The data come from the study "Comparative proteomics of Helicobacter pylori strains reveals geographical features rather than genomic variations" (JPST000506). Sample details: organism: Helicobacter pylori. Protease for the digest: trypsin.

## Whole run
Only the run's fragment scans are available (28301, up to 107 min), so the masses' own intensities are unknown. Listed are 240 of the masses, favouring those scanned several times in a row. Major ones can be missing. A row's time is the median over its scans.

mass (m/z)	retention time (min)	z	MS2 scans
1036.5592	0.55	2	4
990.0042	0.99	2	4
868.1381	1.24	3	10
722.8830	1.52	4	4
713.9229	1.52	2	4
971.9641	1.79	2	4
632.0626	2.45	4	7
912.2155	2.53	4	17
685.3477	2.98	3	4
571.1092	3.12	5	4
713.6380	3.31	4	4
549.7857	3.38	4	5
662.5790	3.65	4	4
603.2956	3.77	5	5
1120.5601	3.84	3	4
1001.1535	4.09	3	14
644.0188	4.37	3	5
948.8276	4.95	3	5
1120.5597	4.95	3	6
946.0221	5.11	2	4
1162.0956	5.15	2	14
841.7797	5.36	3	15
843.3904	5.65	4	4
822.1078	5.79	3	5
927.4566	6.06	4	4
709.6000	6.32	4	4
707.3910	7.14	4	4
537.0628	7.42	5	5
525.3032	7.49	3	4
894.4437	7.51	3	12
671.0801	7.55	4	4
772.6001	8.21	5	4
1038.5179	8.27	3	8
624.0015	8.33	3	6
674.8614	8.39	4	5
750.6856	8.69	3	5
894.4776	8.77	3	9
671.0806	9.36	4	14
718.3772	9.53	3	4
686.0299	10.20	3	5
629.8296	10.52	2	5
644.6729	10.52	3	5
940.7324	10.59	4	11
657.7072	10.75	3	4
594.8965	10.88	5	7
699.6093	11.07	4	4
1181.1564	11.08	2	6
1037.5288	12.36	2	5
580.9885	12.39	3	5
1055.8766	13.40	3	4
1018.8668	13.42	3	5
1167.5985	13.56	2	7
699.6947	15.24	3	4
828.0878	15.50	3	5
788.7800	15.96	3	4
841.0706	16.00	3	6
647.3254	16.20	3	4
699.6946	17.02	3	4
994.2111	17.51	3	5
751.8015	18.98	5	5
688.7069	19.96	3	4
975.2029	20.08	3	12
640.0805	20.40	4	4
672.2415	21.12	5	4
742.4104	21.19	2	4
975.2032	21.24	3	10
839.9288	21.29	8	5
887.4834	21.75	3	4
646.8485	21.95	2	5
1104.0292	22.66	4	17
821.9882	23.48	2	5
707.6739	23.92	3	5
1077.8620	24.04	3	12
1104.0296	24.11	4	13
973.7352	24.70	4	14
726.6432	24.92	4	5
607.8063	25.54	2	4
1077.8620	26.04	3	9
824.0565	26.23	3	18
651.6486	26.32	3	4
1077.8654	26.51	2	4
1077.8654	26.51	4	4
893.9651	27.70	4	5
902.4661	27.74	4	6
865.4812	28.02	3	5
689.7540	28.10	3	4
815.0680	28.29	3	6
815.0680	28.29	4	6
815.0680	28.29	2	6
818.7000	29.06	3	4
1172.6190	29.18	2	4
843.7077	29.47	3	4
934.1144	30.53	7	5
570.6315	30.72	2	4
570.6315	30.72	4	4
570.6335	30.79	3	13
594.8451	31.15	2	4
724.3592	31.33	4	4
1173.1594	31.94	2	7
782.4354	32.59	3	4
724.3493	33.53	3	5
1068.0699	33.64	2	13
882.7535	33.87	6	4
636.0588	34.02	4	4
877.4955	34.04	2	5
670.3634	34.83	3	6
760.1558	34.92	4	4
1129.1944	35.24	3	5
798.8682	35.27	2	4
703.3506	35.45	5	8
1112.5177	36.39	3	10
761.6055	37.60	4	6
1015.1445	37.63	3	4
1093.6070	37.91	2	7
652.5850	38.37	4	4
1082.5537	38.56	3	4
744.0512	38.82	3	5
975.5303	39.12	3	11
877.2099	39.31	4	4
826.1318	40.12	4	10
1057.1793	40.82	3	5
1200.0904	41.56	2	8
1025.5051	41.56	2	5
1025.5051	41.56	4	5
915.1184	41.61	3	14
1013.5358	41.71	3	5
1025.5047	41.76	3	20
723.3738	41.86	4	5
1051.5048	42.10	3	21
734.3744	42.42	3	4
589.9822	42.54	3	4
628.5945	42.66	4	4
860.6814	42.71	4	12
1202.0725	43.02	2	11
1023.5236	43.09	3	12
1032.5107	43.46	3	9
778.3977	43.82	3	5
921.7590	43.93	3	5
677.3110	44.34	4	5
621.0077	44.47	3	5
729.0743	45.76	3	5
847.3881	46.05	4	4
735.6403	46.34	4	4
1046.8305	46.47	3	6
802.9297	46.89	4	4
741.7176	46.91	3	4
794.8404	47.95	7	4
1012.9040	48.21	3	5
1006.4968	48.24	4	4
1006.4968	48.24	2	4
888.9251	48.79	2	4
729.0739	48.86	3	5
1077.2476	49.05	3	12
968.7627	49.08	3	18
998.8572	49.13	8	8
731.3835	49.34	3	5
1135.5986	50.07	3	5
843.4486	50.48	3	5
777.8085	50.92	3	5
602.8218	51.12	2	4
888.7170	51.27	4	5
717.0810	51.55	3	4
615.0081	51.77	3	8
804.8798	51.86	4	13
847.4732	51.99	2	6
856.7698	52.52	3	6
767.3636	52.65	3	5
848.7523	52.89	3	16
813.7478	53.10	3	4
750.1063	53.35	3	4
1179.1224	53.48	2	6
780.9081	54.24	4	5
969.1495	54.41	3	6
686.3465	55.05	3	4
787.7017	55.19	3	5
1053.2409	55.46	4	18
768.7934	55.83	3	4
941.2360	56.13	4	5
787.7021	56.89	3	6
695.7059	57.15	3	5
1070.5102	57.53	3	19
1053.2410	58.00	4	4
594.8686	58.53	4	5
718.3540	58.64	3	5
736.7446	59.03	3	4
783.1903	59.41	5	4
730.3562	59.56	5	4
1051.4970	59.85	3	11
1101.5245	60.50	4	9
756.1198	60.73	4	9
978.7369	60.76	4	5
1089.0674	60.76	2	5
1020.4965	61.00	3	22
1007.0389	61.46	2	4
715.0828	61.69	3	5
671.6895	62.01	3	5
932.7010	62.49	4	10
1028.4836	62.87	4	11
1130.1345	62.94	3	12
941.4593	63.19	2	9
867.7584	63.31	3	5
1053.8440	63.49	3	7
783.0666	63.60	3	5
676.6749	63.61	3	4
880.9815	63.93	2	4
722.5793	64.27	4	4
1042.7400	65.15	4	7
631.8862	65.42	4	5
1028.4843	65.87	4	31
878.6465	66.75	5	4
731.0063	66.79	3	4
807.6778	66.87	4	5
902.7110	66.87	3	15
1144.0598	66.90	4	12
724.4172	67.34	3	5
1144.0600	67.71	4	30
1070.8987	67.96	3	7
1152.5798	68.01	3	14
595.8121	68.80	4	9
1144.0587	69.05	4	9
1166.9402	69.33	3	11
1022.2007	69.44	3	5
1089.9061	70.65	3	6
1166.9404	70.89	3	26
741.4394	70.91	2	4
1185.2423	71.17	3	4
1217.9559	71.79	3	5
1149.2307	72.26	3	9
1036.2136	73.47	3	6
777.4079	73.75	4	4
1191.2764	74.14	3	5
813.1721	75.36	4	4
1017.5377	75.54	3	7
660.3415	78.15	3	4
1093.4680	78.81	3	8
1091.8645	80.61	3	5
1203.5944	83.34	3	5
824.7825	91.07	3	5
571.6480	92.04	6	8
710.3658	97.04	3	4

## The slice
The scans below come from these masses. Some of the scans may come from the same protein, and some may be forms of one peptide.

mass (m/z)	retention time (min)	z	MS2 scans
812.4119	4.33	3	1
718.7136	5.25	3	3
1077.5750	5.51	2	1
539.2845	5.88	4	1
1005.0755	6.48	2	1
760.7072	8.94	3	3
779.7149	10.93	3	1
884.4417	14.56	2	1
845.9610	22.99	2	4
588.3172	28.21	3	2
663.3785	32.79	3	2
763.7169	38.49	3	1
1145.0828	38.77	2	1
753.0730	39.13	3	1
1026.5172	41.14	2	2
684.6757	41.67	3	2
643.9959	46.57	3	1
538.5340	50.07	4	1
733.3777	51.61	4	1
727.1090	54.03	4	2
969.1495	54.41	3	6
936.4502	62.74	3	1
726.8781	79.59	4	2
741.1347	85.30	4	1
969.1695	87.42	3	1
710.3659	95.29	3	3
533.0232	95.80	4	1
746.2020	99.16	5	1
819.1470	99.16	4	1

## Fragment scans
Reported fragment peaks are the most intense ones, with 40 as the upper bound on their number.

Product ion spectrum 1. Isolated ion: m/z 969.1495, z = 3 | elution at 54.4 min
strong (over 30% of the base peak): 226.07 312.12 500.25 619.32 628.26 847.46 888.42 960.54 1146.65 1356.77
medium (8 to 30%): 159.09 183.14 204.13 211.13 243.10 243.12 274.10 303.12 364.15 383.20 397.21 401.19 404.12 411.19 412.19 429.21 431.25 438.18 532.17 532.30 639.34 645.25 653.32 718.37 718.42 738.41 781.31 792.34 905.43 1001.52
Sequence: NQSVAYEILC[Carbamidomethyl]ENQPLWIEVSTNLGK (90%)
Protein: Periplasmic protein (HGK51_03995, A0ABD7CCL4)
Labelled peaks:
532.30 y5
847.46 y8
960.54 y9
1356.77 y12
429.21 b4
500.25 b5
792.34 b7
905.43 b8
411.19 b4-H2O
412.19 b4-NH3
888.42 b8-NH3

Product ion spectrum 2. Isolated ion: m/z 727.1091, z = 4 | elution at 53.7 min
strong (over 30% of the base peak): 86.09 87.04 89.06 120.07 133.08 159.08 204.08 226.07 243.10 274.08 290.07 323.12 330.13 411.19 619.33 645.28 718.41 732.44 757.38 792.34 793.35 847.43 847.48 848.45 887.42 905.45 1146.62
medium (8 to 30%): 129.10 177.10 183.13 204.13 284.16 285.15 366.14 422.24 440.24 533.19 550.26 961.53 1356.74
Same neutral mass as scan 1, at another charge. Recurring here: scan 1's b7, b8 and y12.
Sequence: NQSVAYEILC[Carbamidomethyl]ENQPLWIEVSTNLGK (90%)
Protein: Periplasmic protein (HGK51_03995, A0ABD7CCL4)
Labelled peaks:
204.13 y2
619.33 y6
718.41 y7
1146.62 y10
1356.74 y12
330.13 b3
792.34 b7
905.45 b8
411.19 b4-H2O
887.42 b8-H2O

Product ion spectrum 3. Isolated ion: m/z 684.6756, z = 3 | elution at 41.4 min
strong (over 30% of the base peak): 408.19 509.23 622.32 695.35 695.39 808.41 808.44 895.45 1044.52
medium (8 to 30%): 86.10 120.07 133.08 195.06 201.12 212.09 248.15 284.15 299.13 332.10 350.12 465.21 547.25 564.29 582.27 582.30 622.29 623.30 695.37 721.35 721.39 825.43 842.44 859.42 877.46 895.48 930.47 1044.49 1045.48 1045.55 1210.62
Sequence: NPSPSVIFSDLSSVLTC[Carbamidomethyl]TK (99%)
Protein: Protein hydE (BCM300_00654, A0A238GV92)
Labelled peaks:
408.19 y3
509.23 y4
622.32 y5
721.39 y6
808.41 y7
895.45 y8
1210.62 y11
877.46 y16²⁺
582.30 b6
695.37 b7
842.44 b8
1044.49 b10
465.21 b5-H2O
564.29 b6-H2O
825.43 b8-NH3
86.10 imm. L/I

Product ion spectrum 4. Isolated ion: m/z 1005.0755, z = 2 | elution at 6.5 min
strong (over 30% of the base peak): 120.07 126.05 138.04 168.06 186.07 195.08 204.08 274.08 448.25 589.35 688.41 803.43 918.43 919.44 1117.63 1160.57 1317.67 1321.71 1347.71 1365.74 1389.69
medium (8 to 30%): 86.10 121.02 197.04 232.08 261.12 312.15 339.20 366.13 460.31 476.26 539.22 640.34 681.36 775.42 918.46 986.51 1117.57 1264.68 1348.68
Sequence: HGPIALVDSNLFTIALLSK (90%)
Protein: Glutamine--fructose-6-phosphate aminotransferase [isomerizing] (glmS, O26060)
Labelled peaks:
460.31 y4
1321.71 y12
476.26 b5
589.35 b6
688.41 b7
803.43 b8
1264.68 b12
1365.74 b13
775.42 b15²⁺
986.51 b10-H2O
1347.71 b13-H2O
1348.68 b13-NH3
339.20 int. GPIA

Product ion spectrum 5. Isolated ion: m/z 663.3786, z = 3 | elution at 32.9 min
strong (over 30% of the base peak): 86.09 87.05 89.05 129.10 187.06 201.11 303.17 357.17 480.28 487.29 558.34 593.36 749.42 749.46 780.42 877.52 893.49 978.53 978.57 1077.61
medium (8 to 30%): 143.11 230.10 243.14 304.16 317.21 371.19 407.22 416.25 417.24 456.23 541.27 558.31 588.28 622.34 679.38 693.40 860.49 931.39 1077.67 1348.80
Sequence: GLGELAVGTLVTQGVIYGLK (45%) or GLGELAVGTLVTQGVIYGIK (45%)
The I/L forms fit the peaks equally well.
Protein: Phosphatase PAP2 family protein (EGV97_00140, A0A4Y4XBN7)
Labelled peaks under the best match:
317.21 y3
480.28 y4
593.36 y5
749.46 y7
877.52 y8
978.57 y9
1077.61 y10
1348.80 y13
357.17 b4
860.49 y8-NH3
679.38 b8-H2O
780.42 b9-H2O

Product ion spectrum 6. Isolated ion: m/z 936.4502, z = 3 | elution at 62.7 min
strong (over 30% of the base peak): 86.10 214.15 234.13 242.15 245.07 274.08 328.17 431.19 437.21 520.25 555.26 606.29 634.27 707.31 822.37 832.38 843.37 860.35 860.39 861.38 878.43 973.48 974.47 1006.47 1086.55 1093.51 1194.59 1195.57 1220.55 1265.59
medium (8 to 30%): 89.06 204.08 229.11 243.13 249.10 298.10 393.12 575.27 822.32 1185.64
Sequence: [Carbamidomethyl]-ALYDNPEILVLDEATSALDNETESK (35%) or none of these (65%)
Protein: Multidrug transporter (BB406_02695, A0A083YGM0), if the peptide is right
Labelled peaks:
707.31 y6
1006.47 y9
1093.51 y10
1265.59 y12
242.15 b2
860.39 b7
973.48 b8
1086.55 b9
575.27 y5-H2O
843.37 b7-NH3
832.38 a7
86.10 imm. L/I

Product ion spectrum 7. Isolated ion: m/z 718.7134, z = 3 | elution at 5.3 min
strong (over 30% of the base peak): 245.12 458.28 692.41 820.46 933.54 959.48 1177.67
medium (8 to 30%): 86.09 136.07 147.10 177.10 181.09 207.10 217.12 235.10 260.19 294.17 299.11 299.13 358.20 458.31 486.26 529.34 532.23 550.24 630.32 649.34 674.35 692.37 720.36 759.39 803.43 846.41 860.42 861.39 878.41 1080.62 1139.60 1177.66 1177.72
Sequence: AYTDVLNTVPFIQYAPTIK (90%)
Protein: a variant or close relative of TonB-dependent receptor family protein (F7218_04630, A0A7K1P0Z6)
Labelled peaks:
529.34 y5
692.41 y6
820.46 y7
933.54 y8
1080.62 y9
1177.66 y10
235.10 b2
803.43 y7-NH3
532.23 b5-H2O
860.42 b8-H2O
861.39 b8-NH3
959.48 b9-H2O
649.34 int. PFIQY
86.09 imm. L/I

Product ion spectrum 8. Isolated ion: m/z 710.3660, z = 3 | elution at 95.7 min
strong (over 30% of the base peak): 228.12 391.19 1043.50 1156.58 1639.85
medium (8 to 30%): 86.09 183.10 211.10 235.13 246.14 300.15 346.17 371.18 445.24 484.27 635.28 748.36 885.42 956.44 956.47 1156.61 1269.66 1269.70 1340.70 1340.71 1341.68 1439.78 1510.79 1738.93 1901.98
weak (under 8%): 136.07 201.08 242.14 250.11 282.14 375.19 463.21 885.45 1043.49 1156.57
Sequence: LNYVEAVALISAHIMEEAR (99%)
Protein: Urease subunit alpha (ureA, Q9ZMZ4)
Labelled peaks:
635.28 y5
748.36 y6
885.42 y7
956.47 y8
1043.50 y9
1156.58 y10
1269.66 y11
1340.70 y12
1439.78 y13
1510.79 y14
1639.85 y15
1738.93 y16
1901.98 y17
1156.61 b11-NH3

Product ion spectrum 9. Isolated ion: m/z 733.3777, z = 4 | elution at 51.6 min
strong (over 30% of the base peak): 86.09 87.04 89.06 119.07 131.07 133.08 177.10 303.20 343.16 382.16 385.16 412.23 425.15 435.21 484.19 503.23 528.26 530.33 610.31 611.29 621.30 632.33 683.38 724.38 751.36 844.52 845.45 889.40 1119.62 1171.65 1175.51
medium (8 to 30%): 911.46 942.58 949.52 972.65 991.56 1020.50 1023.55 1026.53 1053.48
Sequence: none found

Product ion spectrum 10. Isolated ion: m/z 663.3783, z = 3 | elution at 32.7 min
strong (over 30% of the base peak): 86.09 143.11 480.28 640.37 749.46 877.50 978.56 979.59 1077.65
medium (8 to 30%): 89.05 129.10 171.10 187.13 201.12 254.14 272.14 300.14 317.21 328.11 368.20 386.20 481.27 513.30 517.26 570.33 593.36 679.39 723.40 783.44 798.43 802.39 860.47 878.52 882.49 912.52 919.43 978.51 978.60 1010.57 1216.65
Sequence: GLGELAVGTLVTQGVIYGLK (45%) or GLGELAVGTLVTQGVIYGIK (45%)
The I/L forms fit the peaks equally well.
Protein: Phosphatase PAP2 family protein (EGV97_00140, A0A4Y4XBN7)
Labelled peaks under the best match:
317.21 y3
480.28 y4
593.36 y5
749.46 y7
877.50 y8
978.56 y9
640.37 b7
798.43 b9
1010.57 b11
860.47 y8-NH3
481.27 y9-NH3²⁺
679.39 b8-H2O
386.20 int. VTQG
86.09 imm. L/I

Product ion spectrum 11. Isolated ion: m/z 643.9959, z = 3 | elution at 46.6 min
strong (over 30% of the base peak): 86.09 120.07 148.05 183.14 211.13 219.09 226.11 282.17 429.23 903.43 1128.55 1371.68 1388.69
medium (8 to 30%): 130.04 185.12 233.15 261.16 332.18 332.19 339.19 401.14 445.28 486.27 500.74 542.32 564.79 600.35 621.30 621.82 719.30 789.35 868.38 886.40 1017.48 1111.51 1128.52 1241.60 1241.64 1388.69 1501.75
Sequence: LAFLNDDNPQIFIPIAE (99%)
Protein: Potassium transporter TrkA (F7218_00895, A0A7K1NZ18)
Labelled peaks:
332.18 y3
429.23 y4
542.32 y5
1371.68 y12
332.19 b3
445.28 b4
903.43 b8
1128.52 b10
1241.60 b11
1388.69 b12
1501.75 b13
886.40 b8-NH3
1111.51 b10-NH3
486.27 int. PQIF

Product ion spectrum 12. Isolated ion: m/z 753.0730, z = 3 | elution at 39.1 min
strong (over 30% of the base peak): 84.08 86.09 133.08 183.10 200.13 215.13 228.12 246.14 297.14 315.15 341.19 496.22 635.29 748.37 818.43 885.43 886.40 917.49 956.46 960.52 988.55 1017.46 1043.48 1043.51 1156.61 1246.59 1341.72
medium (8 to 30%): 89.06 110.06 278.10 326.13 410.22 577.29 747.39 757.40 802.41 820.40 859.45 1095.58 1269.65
Compared with scan 8, this peptide measures about 128.12 Da heavier. Shared peaks include scan 8's y5, y6, y7, y8, y9 and y11.
Sequence: KLNYVEAVALISAHIMEEAR (90%)
Protein: Urease subunit alpha (ureA, Q9ZMZ4)
Labelled peaks:
635.29 y5
748.37 y6
885.43 y7
956.46 y8
1043.51 y9
1156.61 y10
1269.65 y11
747.39 b6
818.43 b7
988.55 b9

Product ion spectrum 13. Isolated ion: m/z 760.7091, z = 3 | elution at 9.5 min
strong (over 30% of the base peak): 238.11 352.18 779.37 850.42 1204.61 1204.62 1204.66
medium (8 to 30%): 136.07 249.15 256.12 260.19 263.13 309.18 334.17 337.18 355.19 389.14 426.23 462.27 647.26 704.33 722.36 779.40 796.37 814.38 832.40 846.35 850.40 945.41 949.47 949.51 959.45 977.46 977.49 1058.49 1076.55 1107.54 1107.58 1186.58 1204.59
Sequence: LSEDGYLAAGVPGTVAGMEAMLK (90%)
Protein: Glutathione hydrolase proenzyme (BIZ48_07095, A0A1Q9JC25)
Labelled peaks:
462.27 y4
722.36 y6
779.37 y7
850.42 y8
949.47 y9
1107.54 y11
1204.61 y12
977.46 b10
704.33 y6-H2O
832.40 y8-H2O
1186.58 y12-H2O
647.26 b6-H2O
959.45 b10-H2O
1058.49 b11-H2O
355.19 int. VPGT

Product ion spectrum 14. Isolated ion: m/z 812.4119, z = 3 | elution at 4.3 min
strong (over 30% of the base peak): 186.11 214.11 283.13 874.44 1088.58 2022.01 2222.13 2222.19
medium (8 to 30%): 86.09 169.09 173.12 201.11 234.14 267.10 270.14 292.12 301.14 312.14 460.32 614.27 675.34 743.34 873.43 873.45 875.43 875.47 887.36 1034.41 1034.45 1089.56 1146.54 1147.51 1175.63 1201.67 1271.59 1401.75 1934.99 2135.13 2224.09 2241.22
Sequence: NVSLSIEQYEAIHEAYQILSK (90%)
Protein: HopQ (hopQ, Q3KRW5)
Labelled peaks:
460.32 y4
1088.58 y9
1201.67 y10
1401.75 y12
1934.99 y16
2022.01 y17
2135.13 y18
2222.13 y19
1146.54 b10-NH3
86.09 imm. L/I

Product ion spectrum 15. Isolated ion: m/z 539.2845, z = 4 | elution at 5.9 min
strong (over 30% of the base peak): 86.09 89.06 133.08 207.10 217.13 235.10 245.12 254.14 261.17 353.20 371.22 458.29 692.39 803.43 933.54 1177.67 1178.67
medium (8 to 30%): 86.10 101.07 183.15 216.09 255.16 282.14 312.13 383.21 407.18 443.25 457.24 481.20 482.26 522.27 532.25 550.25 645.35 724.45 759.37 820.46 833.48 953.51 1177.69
The same neutral mass as scan 7, in a different charge state. Shared peaks include scan 7's y7, y8 and y10.
Sequence: AYTDVLNTVPFIQYAPTIK (90%)
Protein: a variant or close relative of TonB-dependent receptor family protein (F7218_04630, A0A7K1P0Z6)
Labelled peaks:
458.29 y4
692.39 y6
820.46 y7
933.54 y8
1177.67 y10
550.25 b5
803.43 y7-NH3
532.25 b5-H2O
759.37 b7-H2O
1178.67 y10 13C

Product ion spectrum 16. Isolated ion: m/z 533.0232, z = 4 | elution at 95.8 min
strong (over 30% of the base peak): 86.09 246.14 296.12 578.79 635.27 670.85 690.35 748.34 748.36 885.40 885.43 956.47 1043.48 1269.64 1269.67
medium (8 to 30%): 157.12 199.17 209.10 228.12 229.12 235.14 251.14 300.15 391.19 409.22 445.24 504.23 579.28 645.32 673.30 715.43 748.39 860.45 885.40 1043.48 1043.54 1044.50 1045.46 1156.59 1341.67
The same neutral mass as scan 8, at another charge and at about the same time. Recurring here: that scan's y5, y6, y7, y8, y9, y10 and y11.
Sequence: LNYVEAVALISAHIMEEAR (99%)
Protein: Urease subunit alpha (ureA, Q9ZMZ4)
Labelled peaks:
504.23 y4
635.27 y5
748.36 y6
885.43 y7
956.47 y8
1043.48 y9
1156.59 y10
578.79 y10²⁺
1269.67 y11
670.85 y12²⁺
690.35 b6
860.45 b8
409.22 int. ISAH

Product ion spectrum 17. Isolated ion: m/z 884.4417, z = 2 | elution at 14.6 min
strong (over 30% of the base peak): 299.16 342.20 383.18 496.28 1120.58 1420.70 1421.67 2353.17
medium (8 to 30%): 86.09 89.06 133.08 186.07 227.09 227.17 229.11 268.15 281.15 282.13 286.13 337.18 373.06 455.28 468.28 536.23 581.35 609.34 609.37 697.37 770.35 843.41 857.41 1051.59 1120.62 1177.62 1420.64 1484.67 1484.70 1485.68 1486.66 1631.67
Sequence: no reliable match

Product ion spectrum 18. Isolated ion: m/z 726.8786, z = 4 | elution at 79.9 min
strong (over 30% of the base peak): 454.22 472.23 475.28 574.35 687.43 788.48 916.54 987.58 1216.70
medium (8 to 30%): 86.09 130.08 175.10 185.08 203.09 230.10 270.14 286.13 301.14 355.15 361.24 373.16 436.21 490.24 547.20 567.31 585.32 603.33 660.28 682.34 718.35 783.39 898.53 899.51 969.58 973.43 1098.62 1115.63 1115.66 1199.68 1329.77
Sequence: TTTSVIDTTNDAQNLLTQAQTIVNTLK (90%)
Protein: HopQ (hopQ, Q3KRW5)
Labelled peaks:
361.24 y3
475.28 y4
574.35 y5
687.43 y6
788.48 y7
916.54 y8
987.58 y9
1115.63 y10
1216.70 y11
1329.77 y12
490.24 b5
603.33 b6
718.35 b7
898.53 y8-H2O
899.51 y8-NH3
969.58 y9-H2O
1098.62 y10-NH3
1199.68 y11-NH3
472.23 b5-H2O
585.32 b6-H2O

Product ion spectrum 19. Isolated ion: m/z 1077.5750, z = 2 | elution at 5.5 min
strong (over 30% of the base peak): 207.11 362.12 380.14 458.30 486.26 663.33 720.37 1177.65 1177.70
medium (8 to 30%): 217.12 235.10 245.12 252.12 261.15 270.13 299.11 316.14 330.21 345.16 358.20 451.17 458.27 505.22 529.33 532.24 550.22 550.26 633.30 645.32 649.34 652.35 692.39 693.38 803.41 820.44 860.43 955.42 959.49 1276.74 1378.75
Same neutral mass as scan 7, in a different charge state and at about the same time. The peaks in common include scan 7's y5, y6 and y10.
Sequence: AYTDVLNTVPFIQYAPTIK (90%)
Protein: a variant or close relative of TonB-dependent receptor family protein (F7218_04630, A0A7K1P0Z6)
Labelled peaks:
458.30 y4
529.33 y5
692.39 y6
1177.65 y10
1276.74 y11
663.33 b6
532.24 b5-H2O
645.32 b6-H2O
860.43 b8-H2O
959.49 b9-H2O
720.37 int. PFIQYA

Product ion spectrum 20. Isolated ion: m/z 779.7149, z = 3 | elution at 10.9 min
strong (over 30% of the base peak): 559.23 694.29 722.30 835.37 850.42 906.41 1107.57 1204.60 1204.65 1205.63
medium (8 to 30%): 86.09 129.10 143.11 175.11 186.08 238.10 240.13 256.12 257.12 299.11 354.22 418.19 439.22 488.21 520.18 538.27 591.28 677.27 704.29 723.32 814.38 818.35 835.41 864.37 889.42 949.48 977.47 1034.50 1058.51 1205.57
Sequence: [Carbamidomethyl]-LSEDGYLAAGVPGTVAGMEAMLK (40%) or none of these (60%)
Protein: Glutathione hydrolase proenzyme (BIZ48_07095, A0A1Q9JC25), if the peptide is right
Labelled peaks:
850.42 y8
949.48 y9
1107.57 y11
1204.60 y12
559.23 b5
722.30 b6
835.37 b7
906.41 b8
977.47 b9
704.29 b6-H2O

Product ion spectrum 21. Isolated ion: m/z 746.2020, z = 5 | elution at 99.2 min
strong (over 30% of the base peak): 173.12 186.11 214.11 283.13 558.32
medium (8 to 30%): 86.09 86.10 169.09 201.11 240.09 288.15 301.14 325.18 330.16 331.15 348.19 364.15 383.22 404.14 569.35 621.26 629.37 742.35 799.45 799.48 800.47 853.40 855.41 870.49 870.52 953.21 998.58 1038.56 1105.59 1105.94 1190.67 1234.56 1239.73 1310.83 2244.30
Sequence: NVSLSIEQYEAIHEAYQILSKALKQAGLAPLNSK (90%)
Protein: HopQ (hopQ, Q3KRW5)
Labelled peaks:
348.19 y3
558.32 y5
629.37 y6
799.48 y8
870.52 y9
998.58 y10
1239.73 y12
1190.67 y22²⁺
1038.56 y28³⁺
86.10 imm. L/I

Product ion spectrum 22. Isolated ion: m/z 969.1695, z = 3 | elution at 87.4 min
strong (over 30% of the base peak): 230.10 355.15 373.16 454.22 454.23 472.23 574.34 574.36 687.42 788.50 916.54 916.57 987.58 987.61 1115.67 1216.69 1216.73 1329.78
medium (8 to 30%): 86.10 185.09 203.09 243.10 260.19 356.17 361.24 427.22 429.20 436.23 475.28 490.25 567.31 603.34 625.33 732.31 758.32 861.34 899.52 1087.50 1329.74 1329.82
Sequence: TTTSVIDTTNDAQNLLTQAQTIVNTLK at M+1 (55%) or TTTSVIDTTNDAQN[Deamidated]LLTQAQTIVNTLK (10%) or TTTSVIDTTN[Deamidated]DAQNLLTQAQTIVNTLK (10%) or TTTSVIDTTNDAQ[Deamidated]NLLTQAQTIVNTLK (5%)
Protein: HopQ (hopQ, Q3KRW5)
Labelled peaks under the best match:
475.28 y4
574.36 y5
788.50 y7
916.54 y8
987.58 y9
1216.69 y11
1329.78 y12
490.25 b5
603.34 b6
899.52 y8-NH3
373.16 b4-H2O
472.23 b5-H2O
86.10 imm. L/I

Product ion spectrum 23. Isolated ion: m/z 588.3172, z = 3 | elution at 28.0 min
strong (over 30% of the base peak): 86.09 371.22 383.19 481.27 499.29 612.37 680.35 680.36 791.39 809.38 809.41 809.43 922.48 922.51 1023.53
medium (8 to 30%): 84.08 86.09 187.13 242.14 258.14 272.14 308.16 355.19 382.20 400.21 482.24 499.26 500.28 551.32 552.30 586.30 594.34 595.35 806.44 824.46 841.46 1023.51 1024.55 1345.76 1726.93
Sequence: QGTLVLQTIEEYLQK (90%)
Labelled peaks:
551.32 y4
680.36 y5
809.41 y6
922.48 y7
1023.53 y8
499.29 b5
612.37 b6
841.46 b8
258.14 y2-NH3
791.39 y6-H2O
1345.76 y11-H2O
809.43 y14-NH3²⁺
383.19 b4-NH3
595.35 b6-NH3
824.46 b8-NH3

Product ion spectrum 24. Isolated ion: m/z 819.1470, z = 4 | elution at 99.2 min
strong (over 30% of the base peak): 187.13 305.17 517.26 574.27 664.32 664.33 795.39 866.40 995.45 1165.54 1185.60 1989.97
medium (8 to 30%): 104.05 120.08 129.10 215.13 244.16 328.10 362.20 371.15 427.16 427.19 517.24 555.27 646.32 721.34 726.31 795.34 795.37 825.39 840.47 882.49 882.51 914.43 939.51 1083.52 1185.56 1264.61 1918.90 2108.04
Sequence: unidentified

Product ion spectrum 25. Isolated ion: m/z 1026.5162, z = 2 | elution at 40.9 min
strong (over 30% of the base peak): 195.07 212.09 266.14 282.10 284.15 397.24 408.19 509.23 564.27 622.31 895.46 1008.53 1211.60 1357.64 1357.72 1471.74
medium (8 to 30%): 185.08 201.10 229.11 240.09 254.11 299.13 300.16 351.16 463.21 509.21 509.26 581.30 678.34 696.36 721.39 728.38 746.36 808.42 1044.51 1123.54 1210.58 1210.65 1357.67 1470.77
Same neutral mass as scan 3, in a different charge state. Recurring here: scan 3's y3, y4, y6, y7 and y8.
Sequence: NPSPSVIFSDLSSVLTC[Carbamidomethyl]TK (99%)
Protein: Protein hydE (BCM300_00654, A0A238GV92)
Labelled peaks:
408.19 y3
509.23 y4
721.39 y6
808.42 y7
895.46 y8
1008.53 y9
1210.58 y11
1357.67 y12
1470.77 y13
1044.51 b10
564.27 b6-H2O
678.34 b7-NH3

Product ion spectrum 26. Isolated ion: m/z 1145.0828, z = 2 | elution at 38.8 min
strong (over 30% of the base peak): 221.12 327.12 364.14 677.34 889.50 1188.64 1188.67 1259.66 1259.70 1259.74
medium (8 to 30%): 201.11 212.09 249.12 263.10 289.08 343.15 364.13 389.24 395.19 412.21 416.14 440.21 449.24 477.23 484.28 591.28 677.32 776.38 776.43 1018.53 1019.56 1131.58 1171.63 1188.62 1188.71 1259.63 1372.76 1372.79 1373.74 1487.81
Sequence: TFDLNPNDIAGLELVC[Carbamidomethyl]QTLR (90%) or TFDLNPNNIAGLELVC[Carbamidomethyl]QTLR at M+1 (10%)
The fragments do not clearly separate these candidates.
Protein: 1-deoxy-D-xylulose-5-phosphate synthase (dxs, A0A7K1NZ76)
Labelled peaks under the best match:
677.34 y5
889.50 y7
1018.53 y8
1188.64 y10
1259.66 y11
1372.76 y12
1487.81 y13
364.14 b3
477.23 b4
591.28 b5
1171.63 y10-NH3
449.24 a4
440.21 int. DLNP

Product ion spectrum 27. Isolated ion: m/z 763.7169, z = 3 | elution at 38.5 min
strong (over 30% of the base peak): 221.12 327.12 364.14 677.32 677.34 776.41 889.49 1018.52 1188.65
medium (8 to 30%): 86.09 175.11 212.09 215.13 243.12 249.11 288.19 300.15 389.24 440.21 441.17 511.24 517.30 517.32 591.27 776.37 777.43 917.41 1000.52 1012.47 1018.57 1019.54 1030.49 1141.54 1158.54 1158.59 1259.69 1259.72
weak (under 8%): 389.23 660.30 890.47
The same neutral mass as scan 26, at another charge and at about the same time. Recurring here: scan 26's b5, y5, y7, y8 and y10.
Sequence: TFDLNPNDIAGLELVC[Carbamidomethyl]QTLR (99%)
Protein: 1-deoxy-D-xylulose-5-phosphate synthase (dxs, A0A7K1NZ76)
Labelled peaks:
389.24 y3
517.30 y4
677.34 y5
776.41 y6
889.49 y7
1018.52 y8
1188.65 y10
1259.69 y11
591.27 b5
917.41 b8
1030.49 b9
1158.54 b11
1000.52 y8-H2O
1012.47 b9-H2O
440.21 int. DLNP

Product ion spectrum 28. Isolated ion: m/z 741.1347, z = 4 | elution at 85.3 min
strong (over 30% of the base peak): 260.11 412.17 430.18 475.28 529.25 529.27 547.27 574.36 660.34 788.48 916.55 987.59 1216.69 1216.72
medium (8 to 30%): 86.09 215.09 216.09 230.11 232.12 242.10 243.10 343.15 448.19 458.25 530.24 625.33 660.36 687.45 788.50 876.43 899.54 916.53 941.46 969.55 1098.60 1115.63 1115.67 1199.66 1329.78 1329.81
Sequence: [Carbamidomethyl]-TTTSVIDTTNDAQNLLTQAQTIVNTLK (30%) or none of these (70%)
Protein: HopQ (hopQ, Q3KRW5), if the peptide is right
Labelled peaks:
475.28 y4
574.36 y5
687.45 y6
788.48 y7
916.55 y8
987.59 y9
1115.63 y10
1216.69 y11
1329.78 y12
547.27 b5
660.36 b6
876.43 b8
1098.60 y10-NH3
1199.66 y11-NH3
529.27 b5-H2O

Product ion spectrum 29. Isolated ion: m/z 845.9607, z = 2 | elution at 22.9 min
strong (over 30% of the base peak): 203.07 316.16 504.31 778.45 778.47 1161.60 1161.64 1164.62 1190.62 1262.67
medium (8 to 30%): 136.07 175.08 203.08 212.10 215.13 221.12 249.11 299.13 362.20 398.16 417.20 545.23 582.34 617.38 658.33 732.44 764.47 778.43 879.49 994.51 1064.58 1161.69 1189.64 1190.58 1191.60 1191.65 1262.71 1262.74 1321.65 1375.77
Sequence: MAIITPNADFLPFLK (99%)
Protein: Exonuclease (HGK51_01825, A0ABD7CBT4)
Labelled peaks:
504.31 y4
764.47 y6
879.49 y7
1064.58 y9
1161.64 y10
1262.67 y11
1375.77 y12
203.08 b2

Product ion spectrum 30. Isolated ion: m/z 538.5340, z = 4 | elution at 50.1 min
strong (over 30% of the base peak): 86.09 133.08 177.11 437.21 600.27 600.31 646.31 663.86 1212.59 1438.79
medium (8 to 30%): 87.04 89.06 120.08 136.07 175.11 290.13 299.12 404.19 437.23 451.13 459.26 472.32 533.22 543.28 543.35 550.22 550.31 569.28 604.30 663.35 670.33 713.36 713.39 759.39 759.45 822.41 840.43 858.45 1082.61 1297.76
Sequence: DKLGEIGDIRDILIYFDR (90%)
Protein: HaeIII family restriction endonuclease (HG562_02690, A0AAE7P6F2)
Labelled peaks:
437.21 y3
600.27 y4
713.36 y5
543.28 b5
713.39 b7
1212.59 b11
663.35 b12²⁺
1438.79 b13
86.09 imm. L/I
120.08 imm. F

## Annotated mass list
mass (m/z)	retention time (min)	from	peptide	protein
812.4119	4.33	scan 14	NVSLSIEQYEAIHEAYQILSK	hopQ
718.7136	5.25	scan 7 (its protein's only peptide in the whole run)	AYTDVLNTVPFIQYAPTIK	a variant or close relative of TonB-dependent receptor family protein (A0A7K1P0Z6) (rests on one peptide)
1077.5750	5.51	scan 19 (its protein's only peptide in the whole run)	AYTDVLNTVPFIQYAPTIK	a variant or close relative of TonB-dependent receptor family protein (A0A7K1P0Z6) (rests on one peptide)
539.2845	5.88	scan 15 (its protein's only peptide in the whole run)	AYTDVLNTVPFIQYAPTIK	a variant or close relative of TonB-dependent receptor family protein (A0A7K1P0Z6) (rests on one peptide)
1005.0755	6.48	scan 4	HGPIALVDSNLFTIALLSK	glmS
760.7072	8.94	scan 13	LSEDGYLAAGVPGTVAGMEAMLK	Glutathione hydrolase proenzyme (A0A1Q9JC25)
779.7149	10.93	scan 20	[Carbamidomethyl]-LSEDGYLAAGVPGTVAGMEAMLK (only a guess)	Glutathione hydrolase proenzyme (A0A1Q9JC25), if the peptide is right
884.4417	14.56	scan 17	unassigned	-
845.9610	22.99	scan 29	MAIITPNADFLPFLK	Exonuclease (A0ABD7CBT4)
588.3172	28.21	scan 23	QGTLVLQTIEEYLQK	-
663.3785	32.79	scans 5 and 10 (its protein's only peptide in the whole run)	GLGELAVGTLVTQGVIYGLK (I or L uncertain)	Phosphatase PAP2 family protein (A0A4Y4XBN7) (rests on one peptide)
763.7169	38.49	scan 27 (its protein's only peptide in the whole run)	TFDLNPNDIAGLELVC[Carbamidomethyl]QTLR	dxs (rests on one peptide)
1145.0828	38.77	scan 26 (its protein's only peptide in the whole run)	TFDLNPNDIAGLELVC[Carbamidomethyl]QTLR	dxs (rests on one peptide)
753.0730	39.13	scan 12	KLNYVEAVALISAHIMEEAR	ureA
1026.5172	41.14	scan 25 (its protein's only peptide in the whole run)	NPSPSVIFSDLSSVLTC[Carbamidomethyl]TK	Protein hydE (A0A238GV92) (rests on one peptide)
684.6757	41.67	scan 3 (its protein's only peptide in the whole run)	NPSPSVIFSDLSSVLTC[Carbamidomethyl]TK	Protein hydE (A0A238GV92) (rests on one peptide)
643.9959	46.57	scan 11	LAFLNDDNPQIFIPIAE	Potassium transporter TrkA (A0A7K1NZ18)
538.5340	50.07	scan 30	DKLGEIGDIRDILIYFDR	HaeIII family restriction endonuclease (A0AAE7P6F2)
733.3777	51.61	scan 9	unassigned	-
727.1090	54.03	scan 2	NQSVAYEILC[Carbamidomethyl]ENQPLWIEVSTNLGK	Periplasmic protein (A0ABD7CCL4)
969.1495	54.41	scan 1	NQSVAYEILC[Carbamidomethyl]ENQPLWIEVSTNLGK	Periplasmic protein (A0ABD7CCL4)
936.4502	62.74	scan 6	[Carbamidomethyl]-ALYDNPEILVLDEATSALDNETESK (only a guess)	Multidrug transporter (A0A083YGM0), if the peptide is right
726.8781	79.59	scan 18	TTTSVIDTTNDAQNLLTQAQTIVNTLK	hopQ
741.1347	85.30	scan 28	[Carbamidomethyl]-TTTSVIDTTNDAQNLLTQAQTIVNTLK (only a guess)	hopQ, if the peptide is right
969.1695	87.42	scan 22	TTTSVIDTTNDAQNLLTQAQTIVNTLK at M+1 (modification uncertain)	hopQ
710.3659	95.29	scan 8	LNYVEAVALISAHIMEEAR	ureA
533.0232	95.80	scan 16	LNYVEAVALISAHIMEEAR	ureA
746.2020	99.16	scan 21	NVSLSIEQYEAIHEAYQILSKALKQAGLAPLNSK	hopQ
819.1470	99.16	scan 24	unassigned	-

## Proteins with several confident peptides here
- Scans 8, 12 and 16: 2 peptides of Urease subunit alpha (ureA, Q9ZMZ4). These scans cover residues 29-48 of its 238 residues.
- Scans 14, 18, 21 and 22: 3 peptides of HopQ (hopQ, Q3KRW5). These scans cover residues 175-208 and 229-255 of its 639 residues. Scan 28 may belong here too.